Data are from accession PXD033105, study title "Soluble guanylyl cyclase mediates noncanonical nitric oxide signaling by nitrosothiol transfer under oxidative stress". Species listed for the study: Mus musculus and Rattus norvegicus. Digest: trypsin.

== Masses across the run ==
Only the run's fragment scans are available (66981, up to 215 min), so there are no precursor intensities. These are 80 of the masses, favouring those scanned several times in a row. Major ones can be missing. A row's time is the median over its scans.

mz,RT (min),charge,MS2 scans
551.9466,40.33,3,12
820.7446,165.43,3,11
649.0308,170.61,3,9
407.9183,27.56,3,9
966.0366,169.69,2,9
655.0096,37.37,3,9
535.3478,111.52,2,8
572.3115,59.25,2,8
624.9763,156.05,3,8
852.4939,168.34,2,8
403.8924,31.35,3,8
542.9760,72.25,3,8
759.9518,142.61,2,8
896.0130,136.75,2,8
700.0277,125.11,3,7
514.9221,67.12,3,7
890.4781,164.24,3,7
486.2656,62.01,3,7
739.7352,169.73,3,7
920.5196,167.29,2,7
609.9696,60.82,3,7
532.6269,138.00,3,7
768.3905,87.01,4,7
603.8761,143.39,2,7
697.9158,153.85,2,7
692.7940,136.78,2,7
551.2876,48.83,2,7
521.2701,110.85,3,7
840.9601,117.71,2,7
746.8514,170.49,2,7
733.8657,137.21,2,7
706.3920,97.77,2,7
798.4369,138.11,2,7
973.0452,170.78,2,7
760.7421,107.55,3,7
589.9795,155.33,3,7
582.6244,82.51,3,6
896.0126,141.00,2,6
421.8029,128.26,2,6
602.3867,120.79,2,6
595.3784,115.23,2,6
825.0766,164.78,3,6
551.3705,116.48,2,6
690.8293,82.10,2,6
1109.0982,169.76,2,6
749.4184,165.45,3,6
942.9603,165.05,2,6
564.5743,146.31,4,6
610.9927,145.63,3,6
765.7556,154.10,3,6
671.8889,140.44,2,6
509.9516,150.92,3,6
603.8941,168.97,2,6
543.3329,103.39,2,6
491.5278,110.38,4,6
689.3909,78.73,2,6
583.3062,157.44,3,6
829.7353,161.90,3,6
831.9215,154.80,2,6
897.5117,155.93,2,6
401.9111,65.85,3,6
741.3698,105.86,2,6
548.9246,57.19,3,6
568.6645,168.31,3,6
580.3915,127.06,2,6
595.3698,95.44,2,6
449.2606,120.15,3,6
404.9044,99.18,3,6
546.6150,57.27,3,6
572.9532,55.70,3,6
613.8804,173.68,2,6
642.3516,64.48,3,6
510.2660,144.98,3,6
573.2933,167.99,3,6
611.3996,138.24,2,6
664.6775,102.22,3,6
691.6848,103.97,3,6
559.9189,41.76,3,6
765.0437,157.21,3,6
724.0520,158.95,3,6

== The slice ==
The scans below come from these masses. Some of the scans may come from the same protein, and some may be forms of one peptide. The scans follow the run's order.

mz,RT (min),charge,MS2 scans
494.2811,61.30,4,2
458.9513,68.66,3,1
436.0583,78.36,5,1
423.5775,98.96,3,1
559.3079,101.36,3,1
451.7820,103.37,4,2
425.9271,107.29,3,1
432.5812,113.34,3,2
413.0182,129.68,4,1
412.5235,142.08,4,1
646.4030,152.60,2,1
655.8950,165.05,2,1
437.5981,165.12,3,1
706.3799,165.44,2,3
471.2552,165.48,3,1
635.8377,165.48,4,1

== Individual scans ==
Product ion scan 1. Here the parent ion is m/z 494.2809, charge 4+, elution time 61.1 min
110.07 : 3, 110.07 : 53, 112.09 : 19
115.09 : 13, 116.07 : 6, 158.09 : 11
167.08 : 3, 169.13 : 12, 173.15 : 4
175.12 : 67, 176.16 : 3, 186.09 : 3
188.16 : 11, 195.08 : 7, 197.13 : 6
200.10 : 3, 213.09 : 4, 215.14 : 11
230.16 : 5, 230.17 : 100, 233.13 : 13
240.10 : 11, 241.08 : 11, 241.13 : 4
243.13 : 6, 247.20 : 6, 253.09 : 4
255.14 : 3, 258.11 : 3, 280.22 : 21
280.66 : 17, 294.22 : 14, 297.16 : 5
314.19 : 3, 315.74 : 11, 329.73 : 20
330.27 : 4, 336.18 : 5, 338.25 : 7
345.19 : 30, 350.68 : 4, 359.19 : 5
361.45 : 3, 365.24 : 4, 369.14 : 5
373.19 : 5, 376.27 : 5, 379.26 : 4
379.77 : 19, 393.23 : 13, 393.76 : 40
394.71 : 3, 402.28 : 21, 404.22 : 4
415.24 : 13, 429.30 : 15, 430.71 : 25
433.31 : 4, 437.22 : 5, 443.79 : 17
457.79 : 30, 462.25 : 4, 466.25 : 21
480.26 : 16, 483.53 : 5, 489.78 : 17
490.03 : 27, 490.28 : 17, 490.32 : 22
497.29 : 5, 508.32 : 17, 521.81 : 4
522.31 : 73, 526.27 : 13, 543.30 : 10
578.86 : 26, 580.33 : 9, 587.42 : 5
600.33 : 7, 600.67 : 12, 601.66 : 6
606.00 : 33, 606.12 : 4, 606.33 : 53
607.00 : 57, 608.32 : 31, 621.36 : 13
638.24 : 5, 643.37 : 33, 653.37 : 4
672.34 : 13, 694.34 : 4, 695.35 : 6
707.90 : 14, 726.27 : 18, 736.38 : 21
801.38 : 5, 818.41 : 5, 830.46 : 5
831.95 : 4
Peak labels: imm. R-NH3 at 112.09, y1-NH3 at 158.09, y1 at 175.12, whole tag at 230.17, y4++ at 280.66, b1++ at 294.22, y2-NH3 at 314.19, b2++ at 329.73, y5-H2O++ at 336.18, y5++ at 345.19, b3++ at 393.76, y3-NH3 at 415.24, b4++ at 457.79, y7++ at 466.25, prec-H2O++++ at 489.78, prec-NH3++++ at 490.03, prec-NH3++++ isotope at 490.28, b5++ at 522.31, y4-NH3 at 543.30, b6++ at 578.86, b1 at 587.42, b11+++ at 600.67, b7++ at 643.37, y5-NH3 at 672.34, y11++ at 694.34, b8++ at 707.90, y6-NH3 at 801.38, y6 at 818.41
Putative peptide: [+229.1629]-K[+229.1629]AQQELEEQTRR (99%)

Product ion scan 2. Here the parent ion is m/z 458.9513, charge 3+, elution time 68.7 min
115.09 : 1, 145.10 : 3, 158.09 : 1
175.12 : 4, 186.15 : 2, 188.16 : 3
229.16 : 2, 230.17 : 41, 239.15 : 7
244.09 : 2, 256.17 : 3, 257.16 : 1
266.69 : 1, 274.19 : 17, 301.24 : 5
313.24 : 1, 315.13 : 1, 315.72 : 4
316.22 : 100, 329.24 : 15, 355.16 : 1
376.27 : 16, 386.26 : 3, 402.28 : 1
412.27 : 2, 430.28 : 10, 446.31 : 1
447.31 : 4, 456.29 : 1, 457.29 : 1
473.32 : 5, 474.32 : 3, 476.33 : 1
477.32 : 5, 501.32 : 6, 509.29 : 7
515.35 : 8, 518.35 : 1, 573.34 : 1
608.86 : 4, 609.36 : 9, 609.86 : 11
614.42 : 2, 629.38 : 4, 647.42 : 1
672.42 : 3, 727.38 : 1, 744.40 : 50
Peak labels: whole tag at 230.17, internal QD at 244.09, internal VR at 256.17, y2++ at 266.69, a1 at 301.24, internal AQD at 315.13, y3++ at 316.22, b1 at 329.24, y1 at 376.27, a2 at 402.28, b2-H2O at 412.27, b2 at 430.28, a3 at 473.32, b3 at 501.32, y2-NH3 at 515.35, y3-NH3 at 614.42, b4 at 629.38, b5-NH3 at 727.38, b5 at 744.40
Putative peptide: [+229.1629]-VTAQDVRK[+229.1629] (99%)

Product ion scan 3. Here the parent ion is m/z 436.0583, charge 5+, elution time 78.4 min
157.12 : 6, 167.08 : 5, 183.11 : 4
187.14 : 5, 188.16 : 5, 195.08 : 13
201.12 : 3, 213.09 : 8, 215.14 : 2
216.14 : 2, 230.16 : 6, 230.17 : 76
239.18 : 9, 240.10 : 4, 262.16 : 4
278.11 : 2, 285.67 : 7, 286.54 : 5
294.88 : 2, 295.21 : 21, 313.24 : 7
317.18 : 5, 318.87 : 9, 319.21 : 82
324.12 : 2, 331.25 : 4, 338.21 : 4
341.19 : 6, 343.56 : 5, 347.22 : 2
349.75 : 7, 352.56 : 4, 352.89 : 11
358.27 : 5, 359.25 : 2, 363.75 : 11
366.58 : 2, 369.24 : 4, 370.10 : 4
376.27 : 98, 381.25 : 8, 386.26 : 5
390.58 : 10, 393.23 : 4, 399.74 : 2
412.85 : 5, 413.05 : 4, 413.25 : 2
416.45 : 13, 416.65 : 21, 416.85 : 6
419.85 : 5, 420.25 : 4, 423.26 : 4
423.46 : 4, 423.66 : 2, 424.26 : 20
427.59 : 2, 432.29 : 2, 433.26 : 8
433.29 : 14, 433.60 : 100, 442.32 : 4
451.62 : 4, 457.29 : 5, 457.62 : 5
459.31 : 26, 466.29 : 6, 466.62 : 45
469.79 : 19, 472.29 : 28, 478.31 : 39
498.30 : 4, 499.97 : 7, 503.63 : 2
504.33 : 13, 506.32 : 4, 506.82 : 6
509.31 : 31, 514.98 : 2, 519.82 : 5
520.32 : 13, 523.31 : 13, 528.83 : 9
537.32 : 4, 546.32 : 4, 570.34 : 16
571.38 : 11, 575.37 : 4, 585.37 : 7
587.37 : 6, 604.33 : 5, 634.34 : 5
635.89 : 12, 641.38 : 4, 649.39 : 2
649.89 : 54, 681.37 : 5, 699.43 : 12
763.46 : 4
Peak labels: internal TI-CO at 187.14, internal PD at 213.09, internal TI at 215.14, y2-CH4SO++ at 230.16, whole tag at 230.17, y2++ at 262.16, b4+++ at 319.21, b5+++ at 352.89, y1-NH3 at 359.25, b2-NH3++ at 363.75, y1 at 376.27, b6+++ at 390.58, prec-CH4SO^5 at 423.26, prec-CH4SO^5 isotope at 423.46, prec-CH4SO^5 2nd isotope at 423.66, b7+++ at 433.60, y2-CH4SO at 459.31, b8+++ at 466.62, b4-NH3++ at 469.79, b4++ at 478.31, b9+++ at 509.31, b5-H2O++ at 519.82, b5-NH3++ at 520.32, y2 at 523.31, b5++ at 528.83, internal K[+229.1629]PD at 570.34, b6++ at 585.37, y3-CH4SO at 587.37, y3-NH3 at 634.34, b7-NH3++ at 641.38, b7++ at 649.89, b8++ at 699.43, b9++ at 763.46
Putative peptide: [+229.1629]-RK[+229.1629]PDTIEVQQM[+15.9949]K[+229.1629] (99%)

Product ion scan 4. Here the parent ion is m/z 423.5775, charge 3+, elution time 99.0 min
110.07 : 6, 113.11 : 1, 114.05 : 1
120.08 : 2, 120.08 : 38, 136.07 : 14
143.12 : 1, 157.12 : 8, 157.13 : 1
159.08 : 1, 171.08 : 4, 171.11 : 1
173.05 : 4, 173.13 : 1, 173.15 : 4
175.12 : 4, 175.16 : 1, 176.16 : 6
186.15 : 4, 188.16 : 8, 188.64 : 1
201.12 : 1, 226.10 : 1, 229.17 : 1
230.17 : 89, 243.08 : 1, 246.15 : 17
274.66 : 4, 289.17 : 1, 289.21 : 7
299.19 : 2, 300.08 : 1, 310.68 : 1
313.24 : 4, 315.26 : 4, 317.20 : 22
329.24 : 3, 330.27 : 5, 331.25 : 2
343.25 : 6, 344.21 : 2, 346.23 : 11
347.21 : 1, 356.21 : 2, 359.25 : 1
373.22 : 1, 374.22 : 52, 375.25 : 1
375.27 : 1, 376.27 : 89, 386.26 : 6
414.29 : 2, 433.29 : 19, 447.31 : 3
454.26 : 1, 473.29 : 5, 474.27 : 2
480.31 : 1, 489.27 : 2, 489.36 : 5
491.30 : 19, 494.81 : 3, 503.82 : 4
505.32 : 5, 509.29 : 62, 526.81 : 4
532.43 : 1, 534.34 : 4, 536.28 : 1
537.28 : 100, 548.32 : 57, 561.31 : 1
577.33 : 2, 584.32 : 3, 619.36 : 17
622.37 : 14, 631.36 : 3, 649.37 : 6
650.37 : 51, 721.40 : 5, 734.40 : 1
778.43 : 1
Peak labels: imm. Y at 136.07, internal GD at 173.05, y1++ at 188.64, whole tag at 230.17, y2++ at 246.15, y3++ at 274.66, a1 at 289.21, b1 at 317.20, a2 at 346.23, b2-H2O at 356.21, y1-NH3 at 359.25, b2 at 374.22, y1 at 376.27, y2-H2O at 473.29, y2-NH3 at 474.27, y2 at 491.30, a3 at 509.29, b3 at 537.28, y3 at 548.32, y4 at 619.36, a4 at 622.37, b4 at 650.37, b5 at 721.40, b6 at 778.43
Putative peptide: [+229.1629]-SGYLAGDK[+229.1629] (99%)

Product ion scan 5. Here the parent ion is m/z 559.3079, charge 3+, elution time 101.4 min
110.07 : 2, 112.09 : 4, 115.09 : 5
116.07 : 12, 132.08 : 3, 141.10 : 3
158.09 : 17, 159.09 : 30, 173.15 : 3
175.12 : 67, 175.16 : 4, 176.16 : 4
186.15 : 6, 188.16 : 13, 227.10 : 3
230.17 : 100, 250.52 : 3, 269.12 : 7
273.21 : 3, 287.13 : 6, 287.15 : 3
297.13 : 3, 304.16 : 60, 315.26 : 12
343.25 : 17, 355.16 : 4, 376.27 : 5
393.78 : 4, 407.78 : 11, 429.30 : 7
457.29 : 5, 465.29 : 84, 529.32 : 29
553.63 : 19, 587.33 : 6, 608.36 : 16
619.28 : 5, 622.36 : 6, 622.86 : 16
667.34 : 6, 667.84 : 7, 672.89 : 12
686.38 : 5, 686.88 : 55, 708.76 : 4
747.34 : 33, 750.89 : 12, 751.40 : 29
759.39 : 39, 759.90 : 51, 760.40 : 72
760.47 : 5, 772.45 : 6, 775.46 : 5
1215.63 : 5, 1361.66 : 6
Peak labels: imm. R-NH3 at 112.09, y1-NH3 at 158.09, imm. W at 159.09, y1 at 175.12, whole tag at 230.17, y2-NH3 at 287.13, y2 at 304.16, a1 at 315.26, b1 at 343.25, b3++ at 407.78, a2 at 429.30, b2 at 457.29, b4++ at 465.29, b5++ at 529.32, prec-NH3+++ at 553.63, internal NK[+229.1629]D at 587.33, y4 at 619.28, b6++ at 622.36, y8++ at 667.34, y8++ isotope at 667.84, b7++ at 686.88, y5 at 747.34, b8++ at 751.40
Putative peptide: [+229.1629]-LNK[+229.1629]DQWEER (99%)

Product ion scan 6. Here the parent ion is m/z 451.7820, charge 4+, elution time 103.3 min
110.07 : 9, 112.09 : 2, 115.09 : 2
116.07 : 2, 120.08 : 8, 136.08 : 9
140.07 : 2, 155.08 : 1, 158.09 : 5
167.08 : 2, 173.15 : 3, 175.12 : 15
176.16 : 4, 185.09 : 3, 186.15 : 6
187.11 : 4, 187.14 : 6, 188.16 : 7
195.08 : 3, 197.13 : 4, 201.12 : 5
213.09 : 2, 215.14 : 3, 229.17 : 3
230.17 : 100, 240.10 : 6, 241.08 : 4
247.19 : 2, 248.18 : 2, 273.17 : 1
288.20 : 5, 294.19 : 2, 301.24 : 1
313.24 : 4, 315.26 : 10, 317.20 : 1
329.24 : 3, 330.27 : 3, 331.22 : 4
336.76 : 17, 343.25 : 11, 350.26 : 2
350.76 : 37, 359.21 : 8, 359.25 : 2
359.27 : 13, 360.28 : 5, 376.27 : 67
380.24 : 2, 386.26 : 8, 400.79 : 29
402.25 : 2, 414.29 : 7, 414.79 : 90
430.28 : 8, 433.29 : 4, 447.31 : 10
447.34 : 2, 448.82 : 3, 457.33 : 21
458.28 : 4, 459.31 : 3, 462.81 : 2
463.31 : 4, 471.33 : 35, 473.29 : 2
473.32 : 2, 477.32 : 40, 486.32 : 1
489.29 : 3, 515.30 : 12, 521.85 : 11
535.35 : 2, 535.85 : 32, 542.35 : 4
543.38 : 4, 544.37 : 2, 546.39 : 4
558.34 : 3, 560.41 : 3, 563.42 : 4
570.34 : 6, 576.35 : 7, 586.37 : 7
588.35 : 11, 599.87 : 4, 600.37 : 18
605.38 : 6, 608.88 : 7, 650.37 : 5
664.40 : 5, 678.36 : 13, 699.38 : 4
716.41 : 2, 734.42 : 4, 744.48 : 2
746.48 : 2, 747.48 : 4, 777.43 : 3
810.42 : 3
Peak labels: whole tag at 230.17, y3-H2O++ at 294.19, a1 at 315.26, b1 at 343.25, b2++ at 350.76, y1-NH3 at 359.25, y1 at 376.27, b3++ at 414.79, y2-H2O at 459.31, b4-NH3++ at 462.81, b4++ at 471.33, y2 at 477.32, internal K[+229.1629]Q at 486.32, b5++ at 535.85, y3-NH3 at 588.35, b6++ at 600.37, y3 at 605.38, b7++ at 664.40, y4-H2O at 716.41, y4 at 734.42
Putative peptide: [+229.1629]-LK[+229.1629]QIEEQTK[+229.1629] (99%)

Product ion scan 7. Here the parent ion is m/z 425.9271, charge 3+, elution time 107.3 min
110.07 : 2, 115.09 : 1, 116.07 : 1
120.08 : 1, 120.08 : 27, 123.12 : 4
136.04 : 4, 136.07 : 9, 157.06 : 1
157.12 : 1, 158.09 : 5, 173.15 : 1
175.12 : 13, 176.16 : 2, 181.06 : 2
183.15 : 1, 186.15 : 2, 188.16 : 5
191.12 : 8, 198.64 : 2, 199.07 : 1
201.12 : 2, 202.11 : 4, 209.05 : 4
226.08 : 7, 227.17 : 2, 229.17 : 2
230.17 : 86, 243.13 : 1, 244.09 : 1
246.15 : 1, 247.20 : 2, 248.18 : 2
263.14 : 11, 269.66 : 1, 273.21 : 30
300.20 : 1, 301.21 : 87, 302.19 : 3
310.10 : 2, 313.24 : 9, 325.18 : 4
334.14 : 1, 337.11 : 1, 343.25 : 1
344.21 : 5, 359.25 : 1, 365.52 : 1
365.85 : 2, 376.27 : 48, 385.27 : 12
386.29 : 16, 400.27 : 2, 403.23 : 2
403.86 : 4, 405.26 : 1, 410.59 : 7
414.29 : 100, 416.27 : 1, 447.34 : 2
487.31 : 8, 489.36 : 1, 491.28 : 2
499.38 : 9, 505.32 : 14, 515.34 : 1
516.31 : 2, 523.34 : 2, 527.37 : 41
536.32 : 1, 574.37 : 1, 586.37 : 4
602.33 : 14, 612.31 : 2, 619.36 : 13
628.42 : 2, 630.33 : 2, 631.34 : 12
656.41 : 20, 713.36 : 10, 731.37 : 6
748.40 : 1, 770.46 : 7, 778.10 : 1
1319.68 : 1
Peak labels: internal EN-H2O at 226.08, internal LL at 227.17, whole tag at 230.17, internal LE at 243.13, internal EN at 244.09, a1 at 273.21, b1 at 301.21, y1-NH3 at 359.25, y1 at 376.27, a2 at 386.29, b2 at 414.29, y2-H2O at 487.31, a3 at 499.38, y2 at 505.32, b3 at 527.37, y3-NH3 at 602.33, y3 at 619.36, a4 at 628.42, b4 at 656.41, y4-NH3 at 731.37, y4 at 748.40, b5 at 770.46
Putative peptide: [+229.1629]-ALLENEK[+229.1629] as its M+1 isotope (99%)

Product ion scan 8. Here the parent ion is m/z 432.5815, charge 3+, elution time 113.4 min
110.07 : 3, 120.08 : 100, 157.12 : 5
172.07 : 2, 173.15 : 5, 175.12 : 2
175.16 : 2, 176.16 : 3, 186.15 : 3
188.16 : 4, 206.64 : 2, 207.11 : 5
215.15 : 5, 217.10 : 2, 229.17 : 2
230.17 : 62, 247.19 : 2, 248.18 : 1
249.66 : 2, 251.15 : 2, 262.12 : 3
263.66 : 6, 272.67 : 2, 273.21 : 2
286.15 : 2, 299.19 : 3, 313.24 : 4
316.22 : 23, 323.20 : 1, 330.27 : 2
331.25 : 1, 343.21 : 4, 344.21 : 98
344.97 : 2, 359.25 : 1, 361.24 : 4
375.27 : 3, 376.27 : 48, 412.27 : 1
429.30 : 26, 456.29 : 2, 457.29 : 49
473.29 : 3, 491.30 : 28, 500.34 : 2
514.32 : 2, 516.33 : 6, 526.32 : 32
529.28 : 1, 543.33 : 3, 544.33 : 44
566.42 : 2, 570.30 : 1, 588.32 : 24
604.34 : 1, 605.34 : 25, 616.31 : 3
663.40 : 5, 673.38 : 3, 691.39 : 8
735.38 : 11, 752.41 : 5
Peak labels: imm. F at 120.08, whole tag at 230.17, internal FN at 262.12, a1 at 316.22, b1 at 344.21, y1-NH3 at 359.25, y1 at 376.27, a2 at 429.30, b2 at 457.29, y2-H2O at 473.29, y2 at 491.30, a3 at 516.33, b3-H2O at 526.32, b3 at 544.33, y3-NH3 at 588.32, y3 at 605.34, a4 at 663.40, b4-H2O at 673.38, b4 at 691.39, y4-NH3 at 735.38, y4 at 752.41
Putative peptide: [+229.1629]-NISFNDK[+229.1629] (99%)

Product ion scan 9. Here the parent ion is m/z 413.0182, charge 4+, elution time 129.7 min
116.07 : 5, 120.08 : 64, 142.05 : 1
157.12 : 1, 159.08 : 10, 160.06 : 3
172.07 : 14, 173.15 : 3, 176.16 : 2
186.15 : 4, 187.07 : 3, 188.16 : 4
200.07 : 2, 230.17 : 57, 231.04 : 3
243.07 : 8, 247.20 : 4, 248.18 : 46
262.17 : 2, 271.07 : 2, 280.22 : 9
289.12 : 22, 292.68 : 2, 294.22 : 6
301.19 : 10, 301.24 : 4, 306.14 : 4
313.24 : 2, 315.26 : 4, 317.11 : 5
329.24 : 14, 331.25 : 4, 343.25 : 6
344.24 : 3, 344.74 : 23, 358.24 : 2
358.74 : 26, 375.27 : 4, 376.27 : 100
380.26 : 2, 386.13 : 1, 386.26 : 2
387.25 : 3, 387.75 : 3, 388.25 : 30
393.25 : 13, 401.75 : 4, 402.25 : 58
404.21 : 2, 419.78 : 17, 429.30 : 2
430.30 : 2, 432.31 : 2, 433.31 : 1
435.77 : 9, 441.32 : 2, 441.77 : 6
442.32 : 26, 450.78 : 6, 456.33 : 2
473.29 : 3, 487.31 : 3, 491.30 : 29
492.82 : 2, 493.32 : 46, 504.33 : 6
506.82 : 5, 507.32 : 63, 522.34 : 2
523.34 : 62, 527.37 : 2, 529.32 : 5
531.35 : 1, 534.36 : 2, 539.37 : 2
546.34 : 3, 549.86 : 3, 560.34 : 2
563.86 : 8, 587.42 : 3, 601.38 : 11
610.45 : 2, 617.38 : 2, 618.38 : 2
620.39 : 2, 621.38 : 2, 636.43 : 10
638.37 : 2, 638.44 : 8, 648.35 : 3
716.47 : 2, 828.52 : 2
Peak labels: imm. F at 120.08, whole tag at 230.17, y2++ at 262.17, b1++ at 294.22, b2++ at 358.74, y1 at 376.27, b3-H2O++ at 393.25, b3++ at 402.25, b4-H2O++ at 441.77, b4++ at 450.78, b5++ at 507.32, y2 at 523.34, b6++ at 563.86, b1 at 587.42, y3 at 636.43, b2 at 716.47
Putative peptide: [+229.1629]-K[+229.1629]ESPLLFK[+229.1629] (99%)

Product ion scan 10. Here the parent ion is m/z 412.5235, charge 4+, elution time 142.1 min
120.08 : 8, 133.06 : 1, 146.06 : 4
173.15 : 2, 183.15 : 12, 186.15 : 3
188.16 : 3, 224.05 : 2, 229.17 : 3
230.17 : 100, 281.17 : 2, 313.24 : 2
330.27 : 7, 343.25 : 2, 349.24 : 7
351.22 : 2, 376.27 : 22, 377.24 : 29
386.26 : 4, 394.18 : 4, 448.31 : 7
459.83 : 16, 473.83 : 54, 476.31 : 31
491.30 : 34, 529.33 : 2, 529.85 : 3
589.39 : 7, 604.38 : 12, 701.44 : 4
Peak labels: imm. F at 120.08, whole tag at 230.17, a1 at 349.24, y4++ at 351.22, y1 at 376.27, b1 at 377.24, a2 at 448.31, b4++ at 473.83, b2 at 476.31, y2 at 491.30, y5++ at 529.85, b3 at 589.39, y3 at 604.38, y4 at 701.44
Putative peptide: [+229.1629]-FVIK[+229.1629]PIDK[+229.1629] (99%)

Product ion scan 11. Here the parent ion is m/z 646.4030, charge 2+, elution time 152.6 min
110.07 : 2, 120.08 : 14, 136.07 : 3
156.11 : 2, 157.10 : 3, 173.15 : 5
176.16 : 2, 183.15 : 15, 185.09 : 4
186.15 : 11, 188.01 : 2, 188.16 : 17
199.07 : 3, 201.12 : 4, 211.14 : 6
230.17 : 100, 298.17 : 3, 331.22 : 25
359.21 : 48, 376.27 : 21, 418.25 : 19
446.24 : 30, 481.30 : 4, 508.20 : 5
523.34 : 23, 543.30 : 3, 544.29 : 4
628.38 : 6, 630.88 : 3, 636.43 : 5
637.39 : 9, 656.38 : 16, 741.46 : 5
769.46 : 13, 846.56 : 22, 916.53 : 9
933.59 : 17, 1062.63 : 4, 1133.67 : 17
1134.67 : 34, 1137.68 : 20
Against scan 9, the neutral mass is about 357.25 Da lighter. The peaks in common include that scan's y1, y2 and y3. Moved by the same mass: scan 9's b2 to 359.21 (b1 here).
Peak labels: imm. F at 120.08, internal SP-CO at 157.10, internal PL-CO at 183.15, internal SP at 185.09, internal PL at 211.14, whole tag at 230.17, internal SPL at 298.17, a1 at 331.22, b1 at 359.21, y1 at 376.27, a2 at 418.25, b2 at 446.24, y2 at 523.34, b3 at 543.30, a4 at 628.38, y3 at 636.43, prec-H2O++ at 637.39, b4 at 656.38, a5 at 741.46, b5 at 769.46, y5 at 846.56, b6 at 916.53, y6 at 933.59
Putative peptide: [+229.1629]-ESPLLFK[+229.1629] (99%)

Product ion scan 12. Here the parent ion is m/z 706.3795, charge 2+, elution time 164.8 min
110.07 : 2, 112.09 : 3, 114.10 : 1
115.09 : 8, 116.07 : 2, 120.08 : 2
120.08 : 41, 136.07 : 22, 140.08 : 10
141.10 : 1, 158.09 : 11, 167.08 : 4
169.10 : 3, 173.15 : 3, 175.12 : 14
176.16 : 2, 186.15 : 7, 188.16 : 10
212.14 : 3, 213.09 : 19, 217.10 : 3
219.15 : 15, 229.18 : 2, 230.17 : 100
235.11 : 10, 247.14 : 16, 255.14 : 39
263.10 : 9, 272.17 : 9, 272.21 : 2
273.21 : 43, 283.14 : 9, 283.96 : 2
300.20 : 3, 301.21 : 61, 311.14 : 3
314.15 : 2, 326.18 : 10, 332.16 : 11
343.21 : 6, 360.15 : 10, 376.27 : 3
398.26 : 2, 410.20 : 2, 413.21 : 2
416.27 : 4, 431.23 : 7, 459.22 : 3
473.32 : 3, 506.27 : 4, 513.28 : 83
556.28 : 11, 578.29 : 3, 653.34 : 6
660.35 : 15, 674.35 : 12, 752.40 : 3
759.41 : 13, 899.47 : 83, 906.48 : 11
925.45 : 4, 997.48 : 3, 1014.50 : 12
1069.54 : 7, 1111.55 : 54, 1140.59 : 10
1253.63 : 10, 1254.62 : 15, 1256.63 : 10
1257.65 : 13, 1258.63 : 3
Peak labels: imm. R-NH3 at 112.09, imm. F at 120.08, imm. Y at 136.07, internal AP-CO at 141.10, y1-NH3 at 158.09, internal AP at 169.10, y1 at 175.12, internal PD at 213.09, internal FV-CO at 219.15, whole tag at 230.17, internal YA at 235.11, internal FV at 247.14, y2-NH3 at 255.14, internal DF at 263.10, y2 at 272.17, a1 at 273.21, internal FY-CO at 283.14, b1 at 301.21, internal FY at 311.14, y3-NH3 at 326.18, internal YAP at 332.16, y3 at 343.21, internal PDF at 360.15, b2 at 398.26, internal VFY at 410.20, internal PDFV at 459.22, y4 at 506.27, b3 at 513.28, y9++ at 556.28, y5 at 653.34, b4 at 660.35, y6 at 752.40, b5 at 759.41, y7 at 899.47, b6 at 906.48, y8-NH3 at 997.48, y8 at 1014.50, b7 at 1069.54, y9 at 1111.55, b8 at 1140.59
Putative peptide: [+229.1629]-APDFVFYAPR (99%)

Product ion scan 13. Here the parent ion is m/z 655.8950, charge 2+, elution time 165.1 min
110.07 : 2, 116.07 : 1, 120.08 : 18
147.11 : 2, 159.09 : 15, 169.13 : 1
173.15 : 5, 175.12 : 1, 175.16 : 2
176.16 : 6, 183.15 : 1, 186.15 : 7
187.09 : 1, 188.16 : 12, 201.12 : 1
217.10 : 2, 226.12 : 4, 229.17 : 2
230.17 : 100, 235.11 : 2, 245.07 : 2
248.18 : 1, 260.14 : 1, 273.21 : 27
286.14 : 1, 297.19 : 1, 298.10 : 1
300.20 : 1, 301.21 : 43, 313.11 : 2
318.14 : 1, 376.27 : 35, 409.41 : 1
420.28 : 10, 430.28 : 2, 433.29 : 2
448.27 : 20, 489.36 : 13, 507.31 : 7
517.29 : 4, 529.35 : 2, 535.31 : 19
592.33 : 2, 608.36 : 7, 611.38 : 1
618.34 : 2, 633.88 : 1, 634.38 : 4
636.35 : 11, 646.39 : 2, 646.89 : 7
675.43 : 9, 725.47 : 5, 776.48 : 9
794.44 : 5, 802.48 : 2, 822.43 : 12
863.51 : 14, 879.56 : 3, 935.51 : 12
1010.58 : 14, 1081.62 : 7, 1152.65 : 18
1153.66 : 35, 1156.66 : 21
Peak labels: imm. F at 120.08, imm. W at 159.09, internal FS-H2O at 217.10, whole tag at 230.17, internal FS at 235.11, a1 at 273.21, b1 at 301.21, y1 at 376.27, a2 at 420.28, b2 at 448.27, y2 at 489.36, a3 at 507.31, b3-H2O at 517.29, b3 at 535.31, a4 at 608.36, b4-H2O at 618.34, b4 at 636.35, prec-H2O++ at 646.89, y3 at 675.43, y4 at 776.48, a5 at 794.44, b5 at 822.43, y5 at 863.51, b6 at 935.51, y6 at 1010.58
Putative peptide: [+229.1629]-AFSTWLK[+229.1629] (99%)

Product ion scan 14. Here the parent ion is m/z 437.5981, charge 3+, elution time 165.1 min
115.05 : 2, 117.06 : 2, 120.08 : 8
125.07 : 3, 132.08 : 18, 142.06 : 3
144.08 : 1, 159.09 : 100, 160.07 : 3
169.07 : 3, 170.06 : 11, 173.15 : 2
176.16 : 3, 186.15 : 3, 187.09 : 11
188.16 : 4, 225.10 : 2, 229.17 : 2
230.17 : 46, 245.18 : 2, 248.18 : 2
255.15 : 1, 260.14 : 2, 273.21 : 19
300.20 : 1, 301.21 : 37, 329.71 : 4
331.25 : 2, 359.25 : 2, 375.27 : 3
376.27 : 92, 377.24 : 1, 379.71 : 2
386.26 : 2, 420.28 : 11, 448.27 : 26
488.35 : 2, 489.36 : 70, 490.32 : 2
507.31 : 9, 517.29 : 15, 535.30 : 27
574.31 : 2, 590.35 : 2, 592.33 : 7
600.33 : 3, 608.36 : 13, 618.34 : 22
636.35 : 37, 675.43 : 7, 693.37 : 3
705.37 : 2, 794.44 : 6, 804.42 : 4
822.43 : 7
Same neutral mass as scan 13, at another charge and at about the same time. The peaks in common include that scan's b1, b2, b3, b4, b5, y1, y2 and y3.
Peak labels: imm. F at 120.08, imm. W at 159.09, whole tag at 230.17, y2++ at 245.18, a1 at 273.21, b1 at 301.21, y3-NH3++ at 329.71, y1-NH3 at 359.25, y1 at 376.27, a2 at 420.28, b2 at 448.27, y2 at 489.36, a3 at 507.31, b3-H2O at 517.29, b3 at 535.30, a4 at 608.36, b4-H2O at 618.34, b4 at 636.35, y3 at 675.43, a5 at 794.44, b5-H2O at 804.42, b5 at 822.43
Putative peptide: [+229.1629]-AFSTWLK[+229.1629] (99%)

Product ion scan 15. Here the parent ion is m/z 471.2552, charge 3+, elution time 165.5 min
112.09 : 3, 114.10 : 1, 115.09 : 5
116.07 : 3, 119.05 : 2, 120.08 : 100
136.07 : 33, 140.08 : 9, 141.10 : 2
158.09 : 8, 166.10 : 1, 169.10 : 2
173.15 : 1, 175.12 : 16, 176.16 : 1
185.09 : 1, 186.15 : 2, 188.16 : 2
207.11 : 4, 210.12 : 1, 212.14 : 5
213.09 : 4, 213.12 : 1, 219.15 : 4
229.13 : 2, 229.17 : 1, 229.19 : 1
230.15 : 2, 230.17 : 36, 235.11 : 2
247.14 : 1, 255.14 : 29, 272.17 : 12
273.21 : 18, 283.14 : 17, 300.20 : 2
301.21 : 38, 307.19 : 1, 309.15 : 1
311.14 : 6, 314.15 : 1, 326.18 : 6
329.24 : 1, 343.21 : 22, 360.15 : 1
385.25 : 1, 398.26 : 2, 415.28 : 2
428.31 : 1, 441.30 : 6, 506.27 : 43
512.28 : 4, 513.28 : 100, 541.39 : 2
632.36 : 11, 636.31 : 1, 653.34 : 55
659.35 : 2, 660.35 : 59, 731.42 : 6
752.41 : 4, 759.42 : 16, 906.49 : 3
The same neutral mass as scan 12, at another charge. The peaks in common include that scan's b5, b6, y1, y2, y3, y4, y5 and y6.
Peak labels: imm. R-NH3 at 112.09, imm. F at 120.08, imm. Y at 136.07, internal AP-CO at 141.10, y1-NH3 at 158.09, internal AP at 169.10, y1 at 175.12, internal PD-CO at 185.09, internal YA-CO at 207.11, internal PD at 213.09, internal FV-CO at 219.15, whole tag at 230.17, internal YA at 235.11, internal FV at 247.14, y2-NH3 at 255.14, y2 at 272.17, a1 at 273.21, internal FY-CO at 283.14, b1 at 301.21, internal FY at 311.14, y3-NH3 at 326.18, y3 at 343.21, internal PDF at 360.15, b2 at 398.26, y4 at 506.27, b3 at 513.28, a4 at 632.36, y5-NH3 at 636.31, y5 at 653.34, b4 at 660.35, a5 at 731.42, y6 at 752.41, b5 at 759.42, b6 at 906.49
Putative peptide: [+229.1629]-APDFVFYAPR (99%)

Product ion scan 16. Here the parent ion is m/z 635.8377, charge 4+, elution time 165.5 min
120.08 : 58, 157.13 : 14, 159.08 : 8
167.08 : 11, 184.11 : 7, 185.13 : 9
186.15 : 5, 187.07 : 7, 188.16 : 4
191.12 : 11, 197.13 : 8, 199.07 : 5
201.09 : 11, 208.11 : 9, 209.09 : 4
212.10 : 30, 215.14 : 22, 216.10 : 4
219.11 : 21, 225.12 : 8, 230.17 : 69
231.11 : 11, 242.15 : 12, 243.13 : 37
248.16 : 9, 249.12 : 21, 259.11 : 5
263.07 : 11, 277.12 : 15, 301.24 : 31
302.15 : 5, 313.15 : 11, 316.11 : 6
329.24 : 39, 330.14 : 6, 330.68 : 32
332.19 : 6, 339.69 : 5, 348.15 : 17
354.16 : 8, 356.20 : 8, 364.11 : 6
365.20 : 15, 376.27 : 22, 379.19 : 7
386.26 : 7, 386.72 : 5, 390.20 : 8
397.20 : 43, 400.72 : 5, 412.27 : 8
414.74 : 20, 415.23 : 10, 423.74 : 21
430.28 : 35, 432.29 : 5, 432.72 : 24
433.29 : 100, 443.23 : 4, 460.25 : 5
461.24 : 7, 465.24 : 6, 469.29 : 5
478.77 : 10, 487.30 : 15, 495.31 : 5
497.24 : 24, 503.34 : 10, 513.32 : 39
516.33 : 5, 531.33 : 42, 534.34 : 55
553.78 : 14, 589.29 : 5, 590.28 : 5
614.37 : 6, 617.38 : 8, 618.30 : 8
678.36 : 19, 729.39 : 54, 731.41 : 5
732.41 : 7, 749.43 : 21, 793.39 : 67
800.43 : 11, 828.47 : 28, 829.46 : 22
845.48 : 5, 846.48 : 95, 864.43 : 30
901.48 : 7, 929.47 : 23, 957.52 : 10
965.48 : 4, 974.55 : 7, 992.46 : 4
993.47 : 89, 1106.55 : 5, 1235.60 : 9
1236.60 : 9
Peak labels: imm. F at 120.08, internal AI-CO at 157.13, internal TG at 159.08, internal PN-CO at 184.11, internal AI at 185.13, internal DA at 187.07, internal FA-CO at 191.12, internal AE at 201.09, internal PN at 212.10, internal EL-CO at 215.14, internal NT at 216.10, internal FA at 219.11, internal EL-H2O at 225.12, whole tag at 230.17, internal IQ at 242.15, internal EL at 243.13, internal EF-CO at 249.12, internal EF-H2O at 259.11, internal M[+15.9949]D at 263.07, internal EF at 277.12, a1 at 301.24, internal PNT at 313.15, internal DAE at 316.11, b1 at 329.24, internal EFA-H2O at 330.14, internal FAI at 332.19, internal EFA at 348.15, internal TM[+15.9949]D at 364.11, y1 at 376.27, internal LEF at 390.20, b2-H2O at 412.27, y6-H2O++ at 414.74, y6-NH3++ at 415.23, y6++ at 423.74, b2 at 430.28, y2 at 433.29, internal FAIQ at 460.25, internal LEFA at 461.24, y7-H2O++ at 478.77, a3 at 503.34, b3-H2O at 513.32, y3-H2O at 516.33, b3 at 531.33, y3 at 534.34, y18++++ at 553.78, b4-CH4SO at 614.37, y4-H2O at 617.38, b4 at 678.36, b5-CH4SO at 729.39, y5-H2O at 731.41, y5-NH3 at 732.41, y5 at 749.43, b5 at 793.39, b6-CH4SO at 800.43, y6-H2O at 828.47, y6-NH3 at 829.46, y6 at 846.48, b6 at 864.43, b7-CH4SO at 929.47, y7-NH3 at 957.52, a7 at 965.48, y7 at 974.55, b7 at 993.47, b8 at 1106.55, b9 at 1235.60, b9 isotope at 1236.60
Putative peptide: [+229.1629]-VTTM[+15.9949]DAELEFAIQPNTTGK[+229.1629] (99%)

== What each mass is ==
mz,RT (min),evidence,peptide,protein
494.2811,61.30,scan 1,[+229.1629]-K[+229.1629]AQQELEEQTRR,Msn
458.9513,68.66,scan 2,[+229.1629]-VTAQDVRK[+229.1629],Msn
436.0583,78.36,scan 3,[+229.1629]-RK[+229.1629]PDTIEVQQM[+15.9949]K[+229.1629],Msn (or a close relative)
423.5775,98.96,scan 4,[+229.1629]-SGYLAGDK[+229.1629],Msn
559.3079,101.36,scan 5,[+229.1629]-LNK[+229.1629]DQWEER,Msn
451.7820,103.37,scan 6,[+229.1629]-LK[+229.1629]QIEEQTK[+229.1629],Msn
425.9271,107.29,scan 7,[+229.1629]-ALLENEK[+229.1629] as its M+1 isotope,Msn
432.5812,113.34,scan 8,[+229.1629]-NISFNDK[+229.1629],Msn (or a close relative)
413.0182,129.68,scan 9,[+229.1629]-K[+229.1629]ESPLLFK[+229.1629],Msn
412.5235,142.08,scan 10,[+229.1629]-FVIK[+229.1629]PIDK[+229.1629],Msn (or a close relative)
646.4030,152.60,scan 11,[+229.1629]-ESPLLFK[+229.1629],Msn
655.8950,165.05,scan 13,[+229.1629]-AFSTWLK[+229.1629],Msn
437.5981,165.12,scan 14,[+229.1629]-AFSTWLK[+229.1629],Msn
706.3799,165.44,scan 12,[+229.1629]-APDFVFYAPR,Msn (or a close relative)
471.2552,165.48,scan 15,[+229.1629]-APDFVFYAPR,Msn (or a close relative)
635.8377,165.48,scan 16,[+229.1629]-VTTM[+15.9949]DAELEFAIQPNTTGK[+229.1629],Msn (or a close relative)

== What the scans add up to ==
- Scans 1, 2, 3, 4, 5, 6, 7, 8, 9, 10, 11, 12, 13, 14, 15 and 16: 14 peptides of Moesin (Msn, O35763, Rattus norvegicus). These scans cover residues 9-27, 54-60, 65-79, 144-151, 163-171, 247-253, 255-262, 264-273, 295-306, 321-327 and 351-371 of its 577 residues. 5 of the peptides could also come from a close relative.